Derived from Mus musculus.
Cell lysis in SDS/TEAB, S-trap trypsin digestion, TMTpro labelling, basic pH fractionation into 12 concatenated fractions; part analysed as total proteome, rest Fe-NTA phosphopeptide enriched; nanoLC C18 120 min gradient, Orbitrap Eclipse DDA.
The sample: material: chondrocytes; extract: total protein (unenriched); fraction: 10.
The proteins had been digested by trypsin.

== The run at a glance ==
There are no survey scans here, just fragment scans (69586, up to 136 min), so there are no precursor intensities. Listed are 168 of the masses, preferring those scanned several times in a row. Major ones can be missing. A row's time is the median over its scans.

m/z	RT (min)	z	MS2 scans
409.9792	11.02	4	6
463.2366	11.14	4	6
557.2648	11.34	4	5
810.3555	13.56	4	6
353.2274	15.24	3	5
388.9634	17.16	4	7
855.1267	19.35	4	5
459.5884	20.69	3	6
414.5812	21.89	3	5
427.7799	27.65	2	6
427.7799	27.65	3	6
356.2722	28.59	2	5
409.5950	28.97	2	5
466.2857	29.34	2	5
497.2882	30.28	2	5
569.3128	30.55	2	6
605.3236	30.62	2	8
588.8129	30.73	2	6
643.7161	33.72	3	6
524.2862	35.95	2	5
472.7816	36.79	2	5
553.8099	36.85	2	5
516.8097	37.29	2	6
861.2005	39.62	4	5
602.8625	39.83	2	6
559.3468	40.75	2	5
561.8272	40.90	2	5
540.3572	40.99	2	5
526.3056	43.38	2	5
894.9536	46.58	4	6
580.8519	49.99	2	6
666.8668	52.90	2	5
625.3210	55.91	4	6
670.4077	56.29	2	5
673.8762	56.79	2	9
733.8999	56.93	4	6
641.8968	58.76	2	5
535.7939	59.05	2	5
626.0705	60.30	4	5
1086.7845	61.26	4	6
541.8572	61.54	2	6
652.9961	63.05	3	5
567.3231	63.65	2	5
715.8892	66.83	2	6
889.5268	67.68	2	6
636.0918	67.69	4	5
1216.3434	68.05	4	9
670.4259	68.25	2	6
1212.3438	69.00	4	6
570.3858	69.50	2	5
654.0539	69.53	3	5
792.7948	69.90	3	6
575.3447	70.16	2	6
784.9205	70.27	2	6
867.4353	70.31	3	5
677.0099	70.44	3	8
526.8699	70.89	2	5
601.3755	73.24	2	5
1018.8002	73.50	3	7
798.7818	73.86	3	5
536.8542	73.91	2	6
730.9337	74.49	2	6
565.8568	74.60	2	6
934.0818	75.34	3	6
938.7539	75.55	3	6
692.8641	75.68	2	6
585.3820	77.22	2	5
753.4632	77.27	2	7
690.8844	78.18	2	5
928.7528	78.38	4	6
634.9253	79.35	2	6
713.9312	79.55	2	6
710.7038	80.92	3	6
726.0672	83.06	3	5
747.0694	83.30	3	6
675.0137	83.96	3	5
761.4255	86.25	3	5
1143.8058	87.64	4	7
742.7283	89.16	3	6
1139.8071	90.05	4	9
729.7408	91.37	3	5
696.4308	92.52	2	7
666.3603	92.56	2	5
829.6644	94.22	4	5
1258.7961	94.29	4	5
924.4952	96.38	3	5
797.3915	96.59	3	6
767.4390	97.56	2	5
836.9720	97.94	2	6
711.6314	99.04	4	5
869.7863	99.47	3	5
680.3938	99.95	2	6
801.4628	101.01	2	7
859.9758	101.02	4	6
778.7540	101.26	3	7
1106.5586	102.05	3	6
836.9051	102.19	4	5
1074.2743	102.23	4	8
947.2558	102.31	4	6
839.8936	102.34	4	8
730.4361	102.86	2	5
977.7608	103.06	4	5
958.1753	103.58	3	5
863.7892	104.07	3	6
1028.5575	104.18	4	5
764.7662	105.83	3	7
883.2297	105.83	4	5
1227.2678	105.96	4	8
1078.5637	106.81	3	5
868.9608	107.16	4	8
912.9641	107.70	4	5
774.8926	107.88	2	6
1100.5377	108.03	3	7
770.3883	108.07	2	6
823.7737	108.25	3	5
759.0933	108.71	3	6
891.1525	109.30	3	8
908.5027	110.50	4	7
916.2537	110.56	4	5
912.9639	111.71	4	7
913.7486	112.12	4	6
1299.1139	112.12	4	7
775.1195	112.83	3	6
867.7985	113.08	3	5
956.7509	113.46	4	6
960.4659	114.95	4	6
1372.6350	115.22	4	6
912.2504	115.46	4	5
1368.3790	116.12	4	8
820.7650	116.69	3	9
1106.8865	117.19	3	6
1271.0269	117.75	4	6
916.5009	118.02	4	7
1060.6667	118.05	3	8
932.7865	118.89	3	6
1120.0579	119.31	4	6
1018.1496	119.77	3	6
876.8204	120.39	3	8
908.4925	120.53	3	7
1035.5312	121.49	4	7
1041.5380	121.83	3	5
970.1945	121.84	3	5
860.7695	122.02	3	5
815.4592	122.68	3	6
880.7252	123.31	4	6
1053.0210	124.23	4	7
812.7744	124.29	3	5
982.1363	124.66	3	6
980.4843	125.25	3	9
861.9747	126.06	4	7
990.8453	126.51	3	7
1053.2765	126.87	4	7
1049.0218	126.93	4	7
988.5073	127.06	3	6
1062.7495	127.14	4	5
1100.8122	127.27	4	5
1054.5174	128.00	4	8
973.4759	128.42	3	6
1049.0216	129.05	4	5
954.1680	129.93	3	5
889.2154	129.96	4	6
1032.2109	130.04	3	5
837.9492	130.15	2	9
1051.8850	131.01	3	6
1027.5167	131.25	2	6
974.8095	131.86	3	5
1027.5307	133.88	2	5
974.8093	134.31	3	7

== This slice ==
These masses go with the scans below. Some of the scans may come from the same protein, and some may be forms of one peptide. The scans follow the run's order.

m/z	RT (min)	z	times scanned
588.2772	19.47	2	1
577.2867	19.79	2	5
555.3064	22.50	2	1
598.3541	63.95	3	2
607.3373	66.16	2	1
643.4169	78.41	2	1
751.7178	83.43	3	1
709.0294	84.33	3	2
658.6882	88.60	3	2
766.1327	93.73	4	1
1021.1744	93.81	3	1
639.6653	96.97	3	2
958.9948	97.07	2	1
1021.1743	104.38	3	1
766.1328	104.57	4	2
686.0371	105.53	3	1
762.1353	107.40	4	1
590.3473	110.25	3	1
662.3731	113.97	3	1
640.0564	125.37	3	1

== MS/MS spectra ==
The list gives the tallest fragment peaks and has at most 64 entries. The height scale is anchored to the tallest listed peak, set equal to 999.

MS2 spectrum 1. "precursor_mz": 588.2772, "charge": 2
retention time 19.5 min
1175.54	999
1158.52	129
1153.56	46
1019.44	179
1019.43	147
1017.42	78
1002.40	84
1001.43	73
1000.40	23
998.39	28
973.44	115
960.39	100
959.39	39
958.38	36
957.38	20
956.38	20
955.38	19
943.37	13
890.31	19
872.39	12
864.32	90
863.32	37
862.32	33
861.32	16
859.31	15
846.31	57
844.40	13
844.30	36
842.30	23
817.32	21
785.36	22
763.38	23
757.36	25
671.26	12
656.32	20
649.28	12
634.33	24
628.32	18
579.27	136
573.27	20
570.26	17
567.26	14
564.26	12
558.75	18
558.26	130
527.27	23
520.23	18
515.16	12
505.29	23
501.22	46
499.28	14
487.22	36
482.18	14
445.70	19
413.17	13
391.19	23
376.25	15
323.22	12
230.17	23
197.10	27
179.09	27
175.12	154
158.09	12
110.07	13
Peptide: (tmtpro)-AEEESER with a sodium ion in place of a proton (+21.982 Da) (unlocalised) - 0.75
Protein: Asparagine synthetase [glutamine-hydrolyzing] (Asns, Q61024), if the peptide is right
Peaks accounted for:
- 158.09: y_1-NH3
- 175.12: y_1
- 376.25: b_1
- 391.19: y_3
- 499.28: a_2
- 520.23: y_4
- 527.27: b_2
- 579.27: precursor-H2O++
- 628.32: a_3
- 649.28: y_5
- 656.32: b_3
- 757.36: a_4
- 785.36: b_4
- 844.40: a_5
- 872.39: b_5
- 973.44: a_6
- 1001.43: b_6
- 1175.54: precursor

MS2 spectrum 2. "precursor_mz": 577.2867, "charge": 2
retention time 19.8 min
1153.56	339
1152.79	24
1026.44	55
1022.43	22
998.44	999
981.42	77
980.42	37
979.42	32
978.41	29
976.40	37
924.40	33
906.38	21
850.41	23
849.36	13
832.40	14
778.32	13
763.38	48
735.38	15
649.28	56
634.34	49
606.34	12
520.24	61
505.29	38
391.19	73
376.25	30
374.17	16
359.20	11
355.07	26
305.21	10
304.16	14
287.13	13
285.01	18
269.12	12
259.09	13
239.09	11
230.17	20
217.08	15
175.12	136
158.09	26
Peptide: (tmtpro)-AEEESER - 0.99
Protein: Asparagine synthetase [glutamine-hydrolyzing] (Asns, Q61024)
Peaks accounted for:
- 158.09: y_1-NH3
- 175.12: y_1
- 287.13: y_2-NH3
- 304.16: y_2
- 305.21: whole tag
- 374.17: y_3-NH3
- 376.25: b_1
- 391.19: y_3
- 505.29: b_2
- 520.24: y_4
- 606.34: a_3
- 634.34: b_3
- 649.28: y_5
- 735.38: a_4
- 763.38: b_4
- 778.32: y_6
- 832.40: b_5-H2O
- 850.41: b_5
- 1153.56: precursor

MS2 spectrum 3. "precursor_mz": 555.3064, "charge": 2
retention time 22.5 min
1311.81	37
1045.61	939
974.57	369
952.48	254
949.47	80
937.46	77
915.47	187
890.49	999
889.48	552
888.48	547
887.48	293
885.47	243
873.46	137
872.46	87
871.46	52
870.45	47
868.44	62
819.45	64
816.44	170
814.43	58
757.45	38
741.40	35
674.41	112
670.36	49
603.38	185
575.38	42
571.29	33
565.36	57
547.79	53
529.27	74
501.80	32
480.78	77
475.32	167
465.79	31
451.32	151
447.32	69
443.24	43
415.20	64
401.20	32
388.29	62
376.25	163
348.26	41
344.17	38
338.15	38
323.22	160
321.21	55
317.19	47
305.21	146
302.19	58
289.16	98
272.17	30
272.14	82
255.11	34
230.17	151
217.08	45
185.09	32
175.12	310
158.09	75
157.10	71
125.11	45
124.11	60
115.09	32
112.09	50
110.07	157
Peptide: (tmtpro)-AVQAM(ox)NR - 0.99
Protein: Guanylate kinase (Guk1, Q64520)
Peaks accounted for:
- 112.09: immonium R-NH3
- 158.09: y_1-NH3
- 175.12: y_1
- 272.14: y_2-NH3
- 289.16: y_2
- 305.21: whole tag
- 348.26: a_1
- 376.25: b_1
- 443.24: y_4-CH4SO
- 447.32: a_2
- 475.32: b_2
- 571.29: y_5-CH4SO
- 575.38: a_3
- 603.38: b_3
- 670.36: y_6-CH4SO
- 674.41: b_4
- 757.45: b_5-CH4SO

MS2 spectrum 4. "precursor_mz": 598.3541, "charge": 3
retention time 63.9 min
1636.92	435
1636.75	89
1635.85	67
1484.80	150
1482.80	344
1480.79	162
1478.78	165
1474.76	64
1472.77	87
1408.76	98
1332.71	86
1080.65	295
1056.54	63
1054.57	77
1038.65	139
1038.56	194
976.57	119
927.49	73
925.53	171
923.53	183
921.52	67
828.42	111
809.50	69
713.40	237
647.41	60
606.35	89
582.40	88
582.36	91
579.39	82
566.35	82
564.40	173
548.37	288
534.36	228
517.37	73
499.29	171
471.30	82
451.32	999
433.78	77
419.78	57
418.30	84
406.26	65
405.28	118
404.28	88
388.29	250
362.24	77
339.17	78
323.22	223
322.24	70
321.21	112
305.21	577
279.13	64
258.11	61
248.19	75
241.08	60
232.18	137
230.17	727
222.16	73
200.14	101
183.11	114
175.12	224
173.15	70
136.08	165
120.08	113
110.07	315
Peptide: (tmtpro)-K(tmtpro)EVDMMK(tmtpro) - 0.98
Protein: N(G),N(G)-dimethylarginine dimethylaminohydrolase 1 (Ddah1, Q9CWS0)
Peaks accounted for:
- 305.21: whole tag
- 433.78: b_2++
- 451.32: y_1
- 582.36: y_2
- 606.35: b_5++
- 713.40: y_3
- 828.42: y_4
- 927.49: y_5
- 1056.54: y_6
- 1080.65: b_4

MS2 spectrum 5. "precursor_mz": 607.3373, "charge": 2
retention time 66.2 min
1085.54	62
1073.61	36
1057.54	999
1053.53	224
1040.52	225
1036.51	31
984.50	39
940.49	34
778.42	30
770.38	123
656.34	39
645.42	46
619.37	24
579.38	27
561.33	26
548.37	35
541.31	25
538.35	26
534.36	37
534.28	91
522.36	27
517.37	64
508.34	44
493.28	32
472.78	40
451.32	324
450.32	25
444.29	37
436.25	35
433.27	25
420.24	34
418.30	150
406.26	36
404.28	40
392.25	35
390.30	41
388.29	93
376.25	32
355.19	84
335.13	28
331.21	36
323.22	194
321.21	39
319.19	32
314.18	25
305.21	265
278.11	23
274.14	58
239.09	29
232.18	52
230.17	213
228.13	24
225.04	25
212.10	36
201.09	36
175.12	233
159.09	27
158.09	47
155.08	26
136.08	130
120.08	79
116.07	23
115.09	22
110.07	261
Peptide: (tmtpro)-MGYNIGVR - 0.99
Protein: Trafficking protein particle complex subunit 3 (Trappc3, O55013)
Peaks accounted for:
- 136.08: immonium Y
- 158.09: y_1-NH3
- 175.12: y_1
- 305.21: whole tag
- 314.18: y_3-NH3
- 331.21: y_3
- 436.25: b_1
- 444.29: y_4
- 493.28: b_2
- 541.31: y_5-NH3
- 656.34: b_3
- 770.38: b_4
- 778.42: y_7
- 940.49: b_6

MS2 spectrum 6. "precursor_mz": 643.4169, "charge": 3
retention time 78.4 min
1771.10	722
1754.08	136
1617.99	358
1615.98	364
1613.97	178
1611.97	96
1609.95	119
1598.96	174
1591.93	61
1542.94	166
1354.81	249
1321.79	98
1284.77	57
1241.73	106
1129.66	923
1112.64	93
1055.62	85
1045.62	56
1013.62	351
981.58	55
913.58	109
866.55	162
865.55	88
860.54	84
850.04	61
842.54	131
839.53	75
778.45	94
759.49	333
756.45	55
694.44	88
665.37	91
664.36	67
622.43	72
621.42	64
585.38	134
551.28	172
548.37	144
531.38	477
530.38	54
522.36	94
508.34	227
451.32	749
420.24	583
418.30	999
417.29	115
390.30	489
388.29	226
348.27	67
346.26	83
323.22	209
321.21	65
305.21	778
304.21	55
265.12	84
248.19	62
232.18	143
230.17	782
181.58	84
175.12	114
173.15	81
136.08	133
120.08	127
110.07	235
Peptide: (tmtpro)-ILLDTANK(tmtpro)K(tmtpro) - 0.99
Protein: Asparagine synthetase [glutamine-hydrolyzing] (Asns, Q61024)
Peaks accounted for:
- 305.21: whole tag
- 390.30: a_1
- 418.30: b_1
- 451.32: y_1
- 531.38: b_2
- 585.38: y_5++
- 759.49: b_4
- 860.54: b_5
- 1045.62: b_7
- 1284.77: y_6

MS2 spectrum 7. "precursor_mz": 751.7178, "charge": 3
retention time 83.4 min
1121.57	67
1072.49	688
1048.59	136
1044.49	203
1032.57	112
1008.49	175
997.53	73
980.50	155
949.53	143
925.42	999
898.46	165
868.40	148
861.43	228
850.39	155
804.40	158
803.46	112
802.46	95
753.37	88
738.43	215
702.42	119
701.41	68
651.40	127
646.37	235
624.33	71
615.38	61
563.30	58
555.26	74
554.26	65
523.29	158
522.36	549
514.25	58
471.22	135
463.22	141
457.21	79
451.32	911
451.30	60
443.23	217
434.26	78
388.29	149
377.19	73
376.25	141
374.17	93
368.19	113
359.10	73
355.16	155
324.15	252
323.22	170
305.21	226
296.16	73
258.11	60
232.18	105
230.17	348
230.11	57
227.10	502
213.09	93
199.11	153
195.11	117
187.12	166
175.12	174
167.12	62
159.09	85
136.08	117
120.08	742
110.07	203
Peptide: (tmtpro)-AM(ox)TEDGFLAVC(cam)SEAK(tmtpro) - 0.99
Protein: Asparagine synthetase [glutamine-hydrolyzing] (Asns, Q61024)
Peaks accounted for:
- 120.08: immonium F
- 305.21: whole tag
- 376.25: b_1
- 451.32: y_1
- 522.36: y_2
- 523.29: b_2
- 624.33: b_3
- 651.40: y_3
- 738.43: y_4
- 753.37: b_4
- 804.40: b_5-CH4SO
- 850.39: b_5-H2O
- 861.43: b_6-CH4SO
- 868.40: b_5
- 898.46: y_5
- 925.42: b_6
- 980.50: y_6-NH3
- 997.53: y_6
- 1008.49: b_7-CH4SO
- 1044.49: a_7
- 1072.49: b_7
- 1121.57: b_8-CH4SO

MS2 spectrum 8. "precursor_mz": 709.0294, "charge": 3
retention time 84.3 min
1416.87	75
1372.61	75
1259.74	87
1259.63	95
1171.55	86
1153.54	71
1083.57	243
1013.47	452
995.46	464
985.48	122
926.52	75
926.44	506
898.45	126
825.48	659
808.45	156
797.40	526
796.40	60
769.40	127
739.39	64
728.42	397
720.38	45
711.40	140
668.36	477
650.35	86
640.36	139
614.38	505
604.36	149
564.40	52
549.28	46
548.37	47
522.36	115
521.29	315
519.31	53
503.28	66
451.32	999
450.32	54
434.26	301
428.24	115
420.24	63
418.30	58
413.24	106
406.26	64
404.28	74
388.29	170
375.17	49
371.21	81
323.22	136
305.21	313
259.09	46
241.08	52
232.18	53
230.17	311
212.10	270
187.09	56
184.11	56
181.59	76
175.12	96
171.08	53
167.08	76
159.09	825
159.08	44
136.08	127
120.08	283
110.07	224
Peptide: (tmtpro)-ESFEESWTPNYK(tmtpro) - 0.99
Protein: Collagen triple helix repeat-containing protein 1 (Cthrc1, Q9D1D6)
Peaks accounted for:
- 120.08: immonium F
- 136.08: immonium Y
- 159.09: immonium W
- 184.11: int(PN-CO)
- 212.10: int(PN)
- 241.08: int(EE-H2O)
- 259.09: int(EE)
- 305.21: whole tag
- 375.17: int(SWT)
- 406.26: a_1
- 413.24: y_4++
- 434.26: b_1
- 451.32: y_1
- 503.28: b_2-H2O
- 521.29: b_2
- 614.38: y_2
- 640.36: a_3
- 650.35: b_3-H2O
- 668.36: b_3
- 711.40: y_3-NH3
- 728.42: y_3
- 769.40: a_4
- 797.40: b_4
- 808.45: y_4-NH3
- 825.48: y_4
- 898.45: a_5
- 926.44: b_5
- 926.52: y_5
- 985.48: a_6
- 995.46: b_6-H2O
- 1013.47: b_6

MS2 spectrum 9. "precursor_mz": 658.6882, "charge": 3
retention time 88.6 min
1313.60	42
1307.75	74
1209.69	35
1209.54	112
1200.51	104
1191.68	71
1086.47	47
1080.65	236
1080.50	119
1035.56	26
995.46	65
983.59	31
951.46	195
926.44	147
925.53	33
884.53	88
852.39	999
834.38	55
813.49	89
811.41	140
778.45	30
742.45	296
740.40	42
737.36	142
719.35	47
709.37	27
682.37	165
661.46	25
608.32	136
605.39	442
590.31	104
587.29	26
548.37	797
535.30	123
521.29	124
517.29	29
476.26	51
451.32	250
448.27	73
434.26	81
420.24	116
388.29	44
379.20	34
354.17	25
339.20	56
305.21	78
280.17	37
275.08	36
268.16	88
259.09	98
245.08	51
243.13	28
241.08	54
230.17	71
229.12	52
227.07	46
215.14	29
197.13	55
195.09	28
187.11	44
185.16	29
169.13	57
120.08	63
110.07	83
Peptide: (tmtpro)-ETFEDC(cam)NLLPK(tmtpro) - 0.99
Protein: Asparagine synthetase [glutamine-hydrolyzing] (Asns, Q61024)
Peaks accounted for:
- 120.08: immonium F
- 305.21: whole tag
- 434.26: b_1
- 451.32: y_1
- 517.29: b_2-H2O
- 535.30: b_2
- 548.37: y_2
- 661.46: y_3
- 682.37: b_3
- 811.41: b_4
- 926.44: b_5
- 1086.47: b_6
- 1200.51: b_7
- 1313.60: b_8

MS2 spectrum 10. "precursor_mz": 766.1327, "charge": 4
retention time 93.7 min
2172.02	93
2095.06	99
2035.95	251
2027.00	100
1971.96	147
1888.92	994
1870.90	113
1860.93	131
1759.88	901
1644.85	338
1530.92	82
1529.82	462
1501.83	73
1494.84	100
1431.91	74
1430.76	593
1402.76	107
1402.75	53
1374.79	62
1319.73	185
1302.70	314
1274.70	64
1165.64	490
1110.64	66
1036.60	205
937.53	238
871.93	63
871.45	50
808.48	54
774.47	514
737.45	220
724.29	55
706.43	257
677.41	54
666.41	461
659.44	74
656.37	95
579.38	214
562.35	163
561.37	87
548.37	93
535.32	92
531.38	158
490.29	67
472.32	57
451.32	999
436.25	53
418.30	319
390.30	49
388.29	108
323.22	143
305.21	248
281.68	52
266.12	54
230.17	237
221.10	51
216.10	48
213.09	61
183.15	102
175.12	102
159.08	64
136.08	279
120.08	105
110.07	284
Peptide: (tmtpro)-ILQDYVEHQVDDEMM(ox)SAASQK(tmtpro) - 0.50 / (tmtpro)-ILQDYVEHQVDDEM(ox)MSAASQK(tmtpro) - 0.45
The peaks do not settle the modification site.
Protein: Asparagine synthetase [glutamine-hydrolyzing] (Asns, Q61024)
Peaks accounted for, assuming the first:
- 110.07: immonium H
- 136.08: immonium Y
- 159.08: int(SA)
- 216.10: int(SQ)
- 266.12: int(HQ)
- 281.68: y_2-NH3++
- 305.21: whole tag
- 390.30: a_1
- 418.30: b_1
- 451.32: y_1
- 531.38: b_2
- 561.37: y_2-H2O
- 562.35: y_2-NH3
- 579.38: y_2
- 659.44: b_3
- 666.41: y_3
- 737.45: y_4
- 774.47: b_4
- 808.48: y_5
- 871.93: b_12-NH3++
- 937.53: b_5
- 1036.60: b_6
- 1165.64: b_7
- 1274.70: a_8
- 1302.70: b_8
- 1402.76: a_9
- 1430.76: b_9
- 1501.83: a_10
- 1529.82: b_10
- 1644.85: b_11
- 1759.88: b_12
- 1860.93: a_13
- 1870.90: b_13-H2O
- 1888.92: b_13

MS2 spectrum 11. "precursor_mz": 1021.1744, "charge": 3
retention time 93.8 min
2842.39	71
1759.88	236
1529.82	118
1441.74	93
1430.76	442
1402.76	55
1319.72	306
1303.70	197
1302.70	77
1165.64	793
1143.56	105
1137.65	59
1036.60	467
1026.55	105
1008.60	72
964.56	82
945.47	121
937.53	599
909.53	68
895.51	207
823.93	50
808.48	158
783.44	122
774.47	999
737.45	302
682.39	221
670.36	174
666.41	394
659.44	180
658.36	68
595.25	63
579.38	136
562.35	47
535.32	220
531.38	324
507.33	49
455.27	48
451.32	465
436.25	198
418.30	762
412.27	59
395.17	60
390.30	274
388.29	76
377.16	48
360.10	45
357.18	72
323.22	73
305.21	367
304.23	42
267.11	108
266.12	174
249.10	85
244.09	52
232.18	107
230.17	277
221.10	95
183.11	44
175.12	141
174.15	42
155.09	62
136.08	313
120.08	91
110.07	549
Peptide: (tmtpro)-ILQDYVEHQVDDEM(ox)MSAASQK(tmtpro) - 0.95
Protein: Asparagine synthetase [glutamine-hydrolyzing] (Asns, Q61024)
Peaks accounted for:
- 110.07: immonium H
- 136.08: immonium Y
- 244.09: int(QD)
- 249.10: int(EH-H2O)
- 266.12: int(HQ)
- 267.11: int(EH)
- 305.21: whole tag
- 357.18: int(LQD)
- 360.10: int(DDE)
- 377.16: int(EHQ-H2O)
- 390.30: a_1
- 395.17: int(EHQ)
- 418.30: b_1
- 451.32: y_1
- 531.38: b_2
- 562.35: y_2-NH3
- 579.38: y_2
- 659.44: b_3
- 666.41: y_3
- 737.45: y_4
- 774.47: b_4
- 808.48: y_5
- 895.51: y_6
- 909.53: a_5
- 937.53: b_5
- 1008.60: a_6
- 1026.55: y_7
- 1036.60: b_6
- 1137.65: a_7
- 1165.64: b_7
- 1302.70: b_8
- 1402.76: a_9
- 1430.76: b_9
- 1529.82: b_10
- 1759.88: b_12

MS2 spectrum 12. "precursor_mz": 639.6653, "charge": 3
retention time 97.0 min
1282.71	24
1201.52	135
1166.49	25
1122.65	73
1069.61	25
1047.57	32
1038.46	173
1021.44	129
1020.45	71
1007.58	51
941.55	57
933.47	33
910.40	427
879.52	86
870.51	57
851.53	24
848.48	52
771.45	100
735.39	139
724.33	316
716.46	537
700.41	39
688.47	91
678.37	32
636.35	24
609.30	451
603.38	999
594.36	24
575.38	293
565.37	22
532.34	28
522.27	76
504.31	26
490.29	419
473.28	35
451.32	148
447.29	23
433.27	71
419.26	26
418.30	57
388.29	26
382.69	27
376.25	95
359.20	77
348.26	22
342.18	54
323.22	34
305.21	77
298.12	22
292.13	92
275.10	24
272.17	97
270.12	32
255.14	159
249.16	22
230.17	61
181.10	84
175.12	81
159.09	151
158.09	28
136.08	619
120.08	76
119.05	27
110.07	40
Peptide: (tmtpro)-AGGLIYQWDSYSPR - 0.99
Protein: Trafficking protein particle complex subunit 4 (Trappc4, Q9ES56)
Peaks accounted for:
- 136.08: immonium Y
- 158.09: y_1-NH3
- 159.09: immonium W
- 175.12: y_1
- 255.14: y_2-NH3
- 272.17: y_2
- 292.13: int(YQ)
- 305.21: whole tag
- 342.18: y_3-NH3
- 348.26: a_1
- 359.20: y_3
- 376.25: b_1
- 433.27: b_2
- 490.29: b_3
- 522.27: y_4
- 575.38: a_4
- 603.38: b_4
- 609.30: y_5
- 688.47: a_5
- 716.46: b_5
- 724.33: y_6
- 851.53: a_6
- 879.52: b_6
- 910.40: y_7
- 1007.58: b_7
- 1020.45: y_8-H2O
- 1021.44: y_8-NH3
- 1038.46: y_8
- 1201.52: y_9

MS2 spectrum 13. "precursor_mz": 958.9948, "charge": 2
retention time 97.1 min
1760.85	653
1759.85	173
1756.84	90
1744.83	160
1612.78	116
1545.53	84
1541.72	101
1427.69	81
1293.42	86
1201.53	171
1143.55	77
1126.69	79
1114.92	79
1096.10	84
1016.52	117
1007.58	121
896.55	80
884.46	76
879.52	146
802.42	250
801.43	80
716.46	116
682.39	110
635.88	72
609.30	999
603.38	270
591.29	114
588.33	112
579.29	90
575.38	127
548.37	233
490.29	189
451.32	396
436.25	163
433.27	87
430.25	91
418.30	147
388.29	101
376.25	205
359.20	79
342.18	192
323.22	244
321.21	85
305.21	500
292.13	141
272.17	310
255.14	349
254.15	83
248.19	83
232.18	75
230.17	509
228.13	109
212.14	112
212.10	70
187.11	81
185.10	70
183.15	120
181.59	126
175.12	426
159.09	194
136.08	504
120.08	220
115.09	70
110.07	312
Same neutral mass as scan 12, in a different charge state and at about the same time. Shared peaks include scan 12's b_5, b_6, b_7, y_1, y_2, y_3, y_5 and y_9.
Peptide: (tmtpro)-AGGLIYQWDSYSPR - 0.99
Protein: Trafficking protein particle complex subunit 4 (Trappc4, Q9ES56)
Peaks accounted for:
- 136.08: immonium Y
- 159.09: immonium W
- 175.12: y_1
- 228.13: int(GGL)
- 255.14: y_2-NH3
- 272.17: y_2
- 292.13: int(YQ)
- 305.21: whole tag
- 342.18: y_3-NH3
- 359.20: y_3
- 376.25: b_1
- 433.27: b_2
- 490.29: b_3
- 575.38: a_4
- 591.29: y_5-H2O
- 603.38: b_4
- 609.30: y_5
- 716.46: b_5
- 879.52: b_6
- 1007.58: b_7
- 1201.53: y_9
- 1427.69: y_11
- 1541.72: y_13

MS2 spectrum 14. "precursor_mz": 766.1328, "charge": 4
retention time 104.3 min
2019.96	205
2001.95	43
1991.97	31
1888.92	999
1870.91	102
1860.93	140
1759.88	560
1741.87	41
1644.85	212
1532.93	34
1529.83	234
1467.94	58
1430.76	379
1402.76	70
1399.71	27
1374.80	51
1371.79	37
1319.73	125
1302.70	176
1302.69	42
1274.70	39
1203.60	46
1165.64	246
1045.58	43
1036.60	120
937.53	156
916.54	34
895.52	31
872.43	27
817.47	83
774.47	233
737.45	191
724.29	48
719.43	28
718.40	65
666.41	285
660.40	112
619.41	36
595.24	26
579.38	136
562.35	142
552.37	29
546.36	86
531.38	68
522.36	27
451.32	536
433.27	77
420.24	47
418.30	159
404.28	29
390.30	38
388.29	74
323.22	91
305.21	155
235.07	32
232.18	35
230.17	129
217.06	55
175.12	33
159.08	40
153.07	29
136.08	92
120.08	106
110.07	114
Same neutral mass as scan 11, in a different charge state, but 10 min later. A modification may sit on another residue here, which would move the fragments between the two sites. The peaks in common include that scan's b_9, b_10, b_12, y_1, y_2, y_3, y_4 and y_6.
Peptide: (tmtpro)-ILQDYVEHQVDDEMM(ox)SAASQK(tmtpro) - 0.80 / (tmtpro)-ILQDYVEHQVDDEM(ox)MSAASQK(tmtpro) - 0.20
The peaks do not settle the modification site.
Protein: Asparagine synthetase [glutamine-hydrolyzing] (Asns, Q61024)
Peaks accounted for, assuming the first:
- 110.07: immonium H
- 136.08: immonium Y
- 159.08: int(SA)
- 217.06: int(M(ox)S-H2O)
- 235.07: int(M(ox)S)
- 305.21: whole tag
- 390.30: a_1
- 418.30: b_1
- 451.32: y_1
- 531.38: b_2
- 562.35: y_2-NH3
- 579.38: y_2
- 666.41: y_3
- 719.43: y_4-H2O
- 737.45: y_4
- 774.47: b_4
- 895.52: y_6
- 937.53: b_5
- 1036.60: b_6
- 1165.64: b_7
- 1274.70: a_8
- 1302.70: b_8
- 1402.76: a_9
- 1430.76: b_9
- 1529.83: b_10
- 1644.85: b_11
- 1741.87: b_12-H2O
- 1759.88: b_12
- 1860.93: a_13
- 1870.91: b_13-H2O
- 1888.92: b_13
- 1991.97: a_14
- 2001.95: b_14-H2O
- 2019.96: b_14

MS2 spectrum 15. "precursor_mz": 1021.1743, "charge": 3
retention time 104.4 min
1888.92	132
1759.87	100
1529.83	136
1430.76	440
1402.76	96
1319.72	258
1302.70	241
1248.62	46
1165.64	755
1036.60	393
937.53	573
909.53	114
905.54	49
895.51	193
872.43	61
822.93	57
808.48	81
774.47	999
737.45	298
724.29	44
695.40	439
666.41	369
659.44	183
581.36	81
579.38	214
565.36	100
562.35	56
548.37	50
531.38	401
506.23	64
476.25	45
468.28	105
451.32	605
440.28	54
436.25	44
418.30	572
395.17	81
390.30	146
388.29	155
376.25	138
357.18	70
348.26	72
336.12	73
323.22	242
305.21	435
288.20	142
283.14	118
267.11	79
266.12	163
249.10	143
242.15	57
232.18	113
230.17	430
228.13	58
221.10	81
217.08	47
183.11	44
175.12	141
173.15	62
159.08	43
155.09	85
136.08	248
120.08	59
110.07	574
Same precursor as scan 11, but 11 min later. A modification may sit on another residue here, which would move the fragments between the two sites. Recurring here: that scan's b_10, b_12, y_1, y_2, y_3, y_4, y_5 and y_6.
Peptide: (tmtpro)-ILQDYVEHQVDDEMM(ox)SAASQK(tmtpro) - 0.60 / (tmtpro)-ILQDYVEHQVDDEM(ox)MSAASQK(tmtpro) - 0.40
The peaks do not settle the modification site.
Protein: Asparagine synthetase [glutamine-hydrolyzing] (Asns, Q61024)
Peaks accounted for, assuming the first:
- 110.07: immonium H
- 136.08: immonium Y
- 159.08: int(SA)
- 228.13: int(QV)
- 242.15: int(LQ)
- 249.10: int(EH-H2O)
- 266.12: int(HQ)
- 267.11: int(EH)
- 305.21: whole tag
- 357.18: int(LQD)
- 390.30: a_1
- 395.17: int(EHQ)
- 418.30: b_1
- 451.32: y_1
- 506.23: int(QDYV)
- 531.38: b_2
- 562.35: y_2-NH3
- 579.38: y_2
- 659.44: b_3
- 666.41: y_3
- 737.45: y_4
- 774.47: b_4
- 808.48: y_5
- 822.93: b_11++
- 895.51: y_6
- 909.53: a_5
- 937.53: b_5
- 1036.60: b_6
- 1165.64: b_7
- 1302.70: b_8
- 1402.76: a_9
- 1430.76: b_9
- 1529.83: b_10
- 1759.87: b_12
- 1888.92: b_13

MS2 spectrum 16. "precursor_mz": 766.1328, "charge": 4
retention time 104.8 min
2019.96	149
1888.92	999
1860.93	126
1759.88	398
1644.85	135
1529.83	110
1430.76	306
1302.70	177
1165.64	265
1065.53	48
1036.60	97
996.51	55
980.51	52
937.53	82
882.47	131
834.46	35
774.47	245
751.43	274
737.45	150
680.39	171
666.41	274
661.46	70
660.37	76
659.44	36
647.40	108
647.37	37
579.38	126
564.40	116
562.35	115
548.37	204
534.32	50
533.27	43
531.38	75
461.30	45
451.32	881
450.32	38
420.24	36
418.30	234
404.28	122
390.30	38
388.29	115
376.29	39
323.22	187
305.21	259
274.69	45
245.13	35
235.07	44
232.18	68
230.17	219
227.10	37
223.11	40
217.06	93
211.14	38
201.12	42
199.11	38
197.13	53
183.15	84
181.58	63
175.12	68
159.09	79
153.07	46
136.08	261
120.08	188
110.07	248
Same neutral mass as scan 11, at another charge, but 11 min later. A modification may sit on another residue here, which would move the fragments between the two sites. Recurring here: scan 11's b_8, b_9, b_10, b_12, y_1, y_2, y_3 and y_4.
Peptide: (tmtpro)-ILQDYVEHQVDDEMM(ox)SAASQK(tmtpro) - 0.70 / (tmtpro)-ILQDYVEHQVDDEM(ox)MSAASQK(tmtpro) - 0.30
The peaks do not settle the modification site.
Protein: Asparagine synthetase [glutamine-hydrolyzing] (Asns, Q61024)
Peaks accounted for, assuming the first:
- 110.07: immonium H
- 136.08: immonium Y
- 217.06: int(M(ox)S-H2O)
- 235.07: int(M(ox)S)
- 305.21: whole tag
- 390.30: a_1
- 418.30: b_1
- 451.32: y_1
- 531.38: b_2
- 562.35: y_2-NH3
- 579.38: y_2
- 659.44: b_3
- 666.41: y_3
- 737.45: y_4
- 774.47: b_4
- 937.53: b_5
- 1036.60: b_6
- 1165.64: b_7
- 1302.70: b_8
- 1430.76: b_9
- 1529.83: b_10
- 1644.85: b_11
- 1759.88: b_12
- 1860.93: a_13
- 1888.92: b_13
- 2019.96: b_14

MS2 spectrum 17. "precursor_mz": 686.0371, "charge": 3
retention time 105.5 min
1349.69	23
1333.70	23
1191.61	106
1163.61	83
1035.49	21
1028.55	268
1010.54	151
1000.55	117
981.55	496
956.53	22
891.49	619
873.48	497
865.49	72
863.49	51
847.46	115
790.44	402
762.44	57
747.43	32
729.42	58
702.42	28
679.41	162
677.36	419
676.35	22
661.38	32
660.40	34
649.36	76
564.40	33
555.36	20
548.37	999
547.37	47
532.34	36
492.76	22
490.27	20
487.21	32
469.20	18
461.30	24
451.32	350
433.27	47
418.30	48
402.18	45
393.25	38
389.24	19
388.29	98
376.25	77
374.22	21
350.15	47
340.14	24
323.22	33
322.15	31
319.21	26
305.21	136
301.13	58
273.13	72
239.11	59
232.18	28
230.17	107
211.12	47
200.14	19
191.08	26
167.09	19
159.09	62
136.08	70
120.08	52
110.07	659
Peptide: (tmtpro)-ADWLTHYWMPK(tmtpro) - 0.99
Protein: Asparagine synthetase [glutamine-hydrolyzing] (Asns, Q61024)
Peaks accounted for:
- 110.07: immonium H
- 136.08: immonium Y
- 159.09: immonium W
- 211.12: int(TH-CO)
- 239.11: int(TH)
- 273.13: int(HY-CO)
- 301.13: int(HY)
- 305.21: whole tag
- 322.15: int(YW-CO)
- 350.15: int(YW)
- 376.25: b_1
- 402.18: int(THY)
- 451.32: y_1
- 487.21: int(HYW)
- 548.37: y_2
- 649.36: a_3
- 677.36: b_3
- 679.41: y_3
- 762.44: a_4
- 790.44: b_4
- 863.49: a_5
- 865.49: y_4
- 873.48: b_5-H2O
- 891.49: b_5
- 1000.55: a_6
- 1010.54: b_6-H2O
- 1028.55: b_6
- 1163.61: a_7
- 1191.61: b_7

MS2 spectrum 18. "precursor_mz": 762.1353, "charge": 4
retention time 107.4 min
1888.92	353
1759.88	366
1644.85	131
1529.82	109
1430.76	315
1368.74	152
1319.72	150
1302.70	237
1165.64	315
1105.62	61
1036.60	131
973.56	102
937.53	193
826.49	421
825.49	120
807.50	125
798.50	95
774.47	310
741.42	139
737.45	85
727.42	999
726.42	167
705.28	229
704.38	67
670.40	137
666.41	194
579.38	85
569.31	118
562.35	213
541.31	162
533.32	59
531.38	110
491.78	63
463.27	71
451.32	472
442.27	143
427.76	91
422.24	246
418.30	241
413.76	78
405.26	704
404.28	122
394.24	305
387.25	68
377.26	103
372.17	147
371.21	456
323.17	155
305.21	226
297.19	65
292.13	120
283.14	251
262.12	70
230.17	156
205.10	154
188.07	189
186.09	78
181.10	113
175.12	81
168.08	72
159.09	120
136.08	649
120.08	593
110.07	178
Compared with scan 11, the neutral mass is about 15.99 Da lighter. Recurring here: that scan's b_8, b_9, b_10, b_12, y_1, y_2, y_3 and y_4.
Peptide: (tmtpro)-ILQDYVEHQVDDEMMSAASQK(tmtpro) - 0.99
Protein: Asparagine synthetase [glutamine-hydrolyzing] (Asns, Q61024)
Peaks accounted for:
- 110.07: immonium H
- 136.08: immonium Y
- 305.21: whole tag
- 418.30: b_1
- 451.32: y_1
- 531.38: b_2
- 562.35: y_2-NH3
- 579.38: y_2
- 666.41: y_3
- 737.45: y_4
- 774.47: b_4
- 937.53: b_5
- 1036.60: b_6
- 1165.64: b_7
- 1302.70: b_8
- 1430.76: b_9
- 1529.82: b_10
- 1644.85: b_11
- 1759.88: b_12
- 1888.92: b_13

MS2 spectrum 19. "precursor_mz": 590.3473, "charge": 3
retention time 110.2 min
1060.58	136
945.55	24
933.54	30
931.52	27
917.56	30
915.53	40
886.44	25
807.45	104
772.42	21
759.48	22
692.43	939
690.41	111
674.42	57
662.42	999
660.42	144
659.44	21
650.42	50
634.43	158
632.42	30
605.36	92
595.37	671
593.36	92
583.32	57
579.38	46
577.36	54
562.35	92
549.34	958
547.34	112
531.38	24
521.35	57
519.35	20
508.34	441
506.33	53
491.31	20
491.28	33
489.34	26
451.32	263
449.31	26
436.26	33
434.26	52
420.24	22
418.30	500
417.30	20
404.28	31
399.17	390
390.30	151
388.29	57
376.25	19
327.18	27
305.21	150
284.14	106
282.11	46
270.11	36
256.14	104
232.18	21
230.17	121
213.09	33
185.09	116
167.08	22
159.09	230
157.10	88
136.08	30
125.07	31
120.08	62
Peptide: (tmtpro)-ELLWSWAQK(tmtpro) - 0.90
Protein: Interleukin-1 receptor-associated kinase 3 (Irak3, Q8K4B2)
Peaks accounted for:
- 159.09: immonium W
- 305.21: whole tag
- 434.26: b_1
- 451.32: y_1
- 519.35: a_2
- 547.34: b_2
- 562.35: y_2-NH3
- 579.38: y_2
- 650.42: y_3
- 660.42: b_3
- 915.53: b_5-H2O
- 933.54: b_5

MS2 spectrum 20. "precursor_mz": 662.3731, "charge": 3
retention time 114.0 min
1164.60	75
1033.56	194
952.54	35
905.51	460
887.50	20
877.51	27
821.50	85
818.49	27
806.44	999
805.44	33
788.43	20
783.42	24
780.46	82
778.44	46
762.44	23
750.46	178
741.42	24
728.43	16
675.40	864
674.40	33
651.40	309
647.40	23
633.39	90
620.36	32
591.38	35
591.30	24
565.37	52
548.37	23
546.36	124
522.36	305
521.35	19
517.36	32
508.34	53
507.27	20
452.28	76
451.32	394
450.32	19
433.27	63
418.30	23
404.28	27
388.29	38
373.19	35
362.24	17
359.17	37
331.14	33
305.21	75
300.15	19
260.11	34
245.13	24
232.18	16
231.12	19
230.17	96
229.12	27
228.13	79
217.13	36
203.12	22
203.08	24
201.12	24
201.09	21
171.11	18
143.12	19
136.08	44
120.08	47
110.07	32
Peptide: (tmtpro)-GALEMVQMAVEAK(tmtpro) - 0.99
Protein: Trafficking protein particle complex subunit 3 (Trappc3, O55013)
Peaks accounted for:
- 143.12: int(AV-CO)
- 171.11: int(AV)
- 201.09: int(EA)
- 201.12: int(VE-CO)
- 203.08: int(MA)
- 203.12: int(MV-CO)
- 228.13: int(VQ)
- 229.12: int(VE)
- 231.12: int(MV)
- 260.11: int(QM)
- 300.15: int(AVE)
- 305.21: whole tag
- 331.14: int(QMA)
- 359.17: int(MVQ)
- 362.24: b_1
- 433.27: b_2
- 451.32: y_1
- 522.36: y_2
- 546.36: b_3
- 633.39: y_3-H2O
- 647.40: a_4
- 651.40: y_3
- 675.40: b_4
- 750.46: y_4
- 778.44: a_5
- 788.43: b_5-H2O
- 806.44: b_5
- 821.50: y_5
- 877.51: a_6
- 887.50: b_6-H2O
- 905.51: b_6
- 952.54: y_6
- 1033.56: b_7
- 1164.60: b_8

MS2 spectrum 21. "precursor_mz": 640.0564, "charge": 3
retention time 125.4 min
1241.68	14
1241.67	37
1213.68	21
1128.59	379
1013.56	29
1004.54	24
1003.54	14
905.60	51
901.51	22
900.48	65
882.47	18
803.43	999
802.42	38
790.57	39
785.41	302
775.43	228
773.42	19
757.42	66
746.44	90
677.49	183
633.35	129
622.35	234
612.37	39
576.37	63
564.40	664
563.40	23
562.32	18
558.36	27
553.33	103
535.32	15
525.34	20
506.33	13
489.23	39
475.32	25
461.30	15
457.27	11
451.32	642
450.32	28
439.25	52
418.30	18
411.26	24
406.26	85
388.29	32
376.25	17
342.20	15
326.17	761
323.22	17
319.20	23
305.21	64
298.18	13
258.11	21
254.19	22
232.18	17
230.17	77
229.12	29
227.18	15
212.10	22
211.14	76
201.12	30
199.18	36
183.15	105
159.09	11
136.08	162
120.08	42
Peptide: (tmtpro)-TFSYPLDLLLK(tmtpro) - 0.99
Protein: Trafficking protein particle complex subunit 4 (Trappc4, Q9ES56)
Peaks accounted for:
- 120.08: immonium F
- 136.08: immonium Y
- 183.15: int(PL-CO)
- 199.18: int(LL-CO)
- 201.12: int(LD-CO)
- 211.14: int(PL)
- 227.18: int(LL)
- 229.12: int(LD)
- 305.21: whole tag
- 326.17: int(PLD)
- 342.20: int(LDL)
- 406.26: b_1
- 439.25: int(PLDL)
- 451.32: y_1
- 489.23: int(YPLD)
- 525.34: a_2
- 535.32: b_2-H2O
- 553.33: b_2
- 564.40: y_2
- 612.37: a_3
- 622.35: b_3-H2O
- 677.49: y_3
- 775.43: a_4
- 785.41: b_4-H2O
- 790.57: y_4
- 803.43: b_4
- 882.47: b_5-H2O
- 900.48: b_5
- 905.60: y_5
- 1013.56: b_6
- 1128.59: b_7
- 1213.68: a_8
- 1241.67: b_8

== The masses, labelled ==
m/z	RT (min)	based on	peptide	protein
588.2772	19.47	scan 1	(tmtpro)-AEEESER with a sodium ion in place of a proton (+21.982 Da) (unlocalised) (uncertain)	Asns, if the peptide is right
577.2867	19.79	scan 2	(tmtpro)-AEEESER	Asns
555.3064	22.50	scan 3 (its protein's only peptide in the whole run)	(tmtpro)-AVQAM(ox)NR	Guk1 (rests on one peptide)
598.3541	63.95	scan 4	(tmtpro)-K(tmtpro)EVDMMK(tmtpro)	Ddah1
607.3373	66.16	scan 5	(tmtpro)-MGYNIGVR	Trappc3
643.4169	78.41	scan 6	(tmtpro)-ILLDTANK(tmtpro)K(tmtpro)	Asns
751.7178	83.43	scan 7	(tmtpro)-AM(ox)TEDGFLAVC(cam)SEAK(tmtpro)	Asns
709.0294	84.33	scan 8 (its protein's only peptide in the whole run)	(tmtpro)-ESFEESWTPNYK(tmtpro)	Cthrc1 (rests on one peptide)
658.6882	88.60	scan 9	(tmtpro)-ETFEDC(cam)NLLPK(tmtpro)	Asns
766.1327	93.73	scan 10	(tmtpro)-ILQDYVEHQVDDEMM(ox)SAASQK(tmtpro) (site uncertain)	Asns
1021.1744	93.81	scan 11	(tmtpro)-ILQDYVEHQVDDEM(ox)MSAASQK(tmtpro)	Asns
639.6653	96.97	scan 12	(tmtpro)-AGGLIYQWDSYSPR	Trappc4
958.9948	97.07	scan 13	(tmtpro)-AGGLIYQWDSYSPR	Trappc4
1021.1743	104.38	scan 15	(tmtpro)-ILQDYVEHQVDDEMM(ox)SAASQK(tmtpro) (site uncertain)	Asns
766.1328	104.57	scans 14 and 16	(tmtpro)-ILQDYVEHQVDDEMM(ox)SAASQK(tmtpro) (site uncertain)	Asns
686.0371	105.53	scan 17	(tmtpro)-ADWLTHYWMPK(tmtpro)	Asns
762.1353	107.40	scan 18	(tmtpro)-ILQDYVEHQVDDEMMSAASQK(tmtpro)	Asns
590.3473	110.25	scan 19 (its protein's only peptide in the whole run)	(tmtpro)-ELLWSWAQK(tmtpro)	Irak3 (rests on one peptide)
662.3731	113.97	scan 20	(tmtpro)-GALEMVQMAVEAK(tmtpro)	Trappc3
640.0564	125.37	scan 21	(tmtpro)-TFSYPLDLLLK(tmtpro)	Trappc4

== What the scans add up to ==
- Scans 2, 6, 7, 9, 10, 11, 14, 15, 16, 17 and 18: 6 peptides of Asparagine synthetase [glutamine-hydrolyzing] (Asns, Q61024). These scans cover residues 124-132, 148-162, 386-392, 450-460, 484-504 and 530-540 of its 561 residues. Scan 1 may belong here too.
- Scans 5 and 20: 2 peptides of Trafficking protein particle complex subunit 3 (Trappc3, O55013). These scans cover residues 47-54 and 137-149 of its 180 residues.
- Scans 12, 13 and 21: 2 peptides of Trafficking protein particle complex subunit 4 (Trappc4, Q9ES56). These scans cover residues 12-25 and 31-41 of its 219 residues.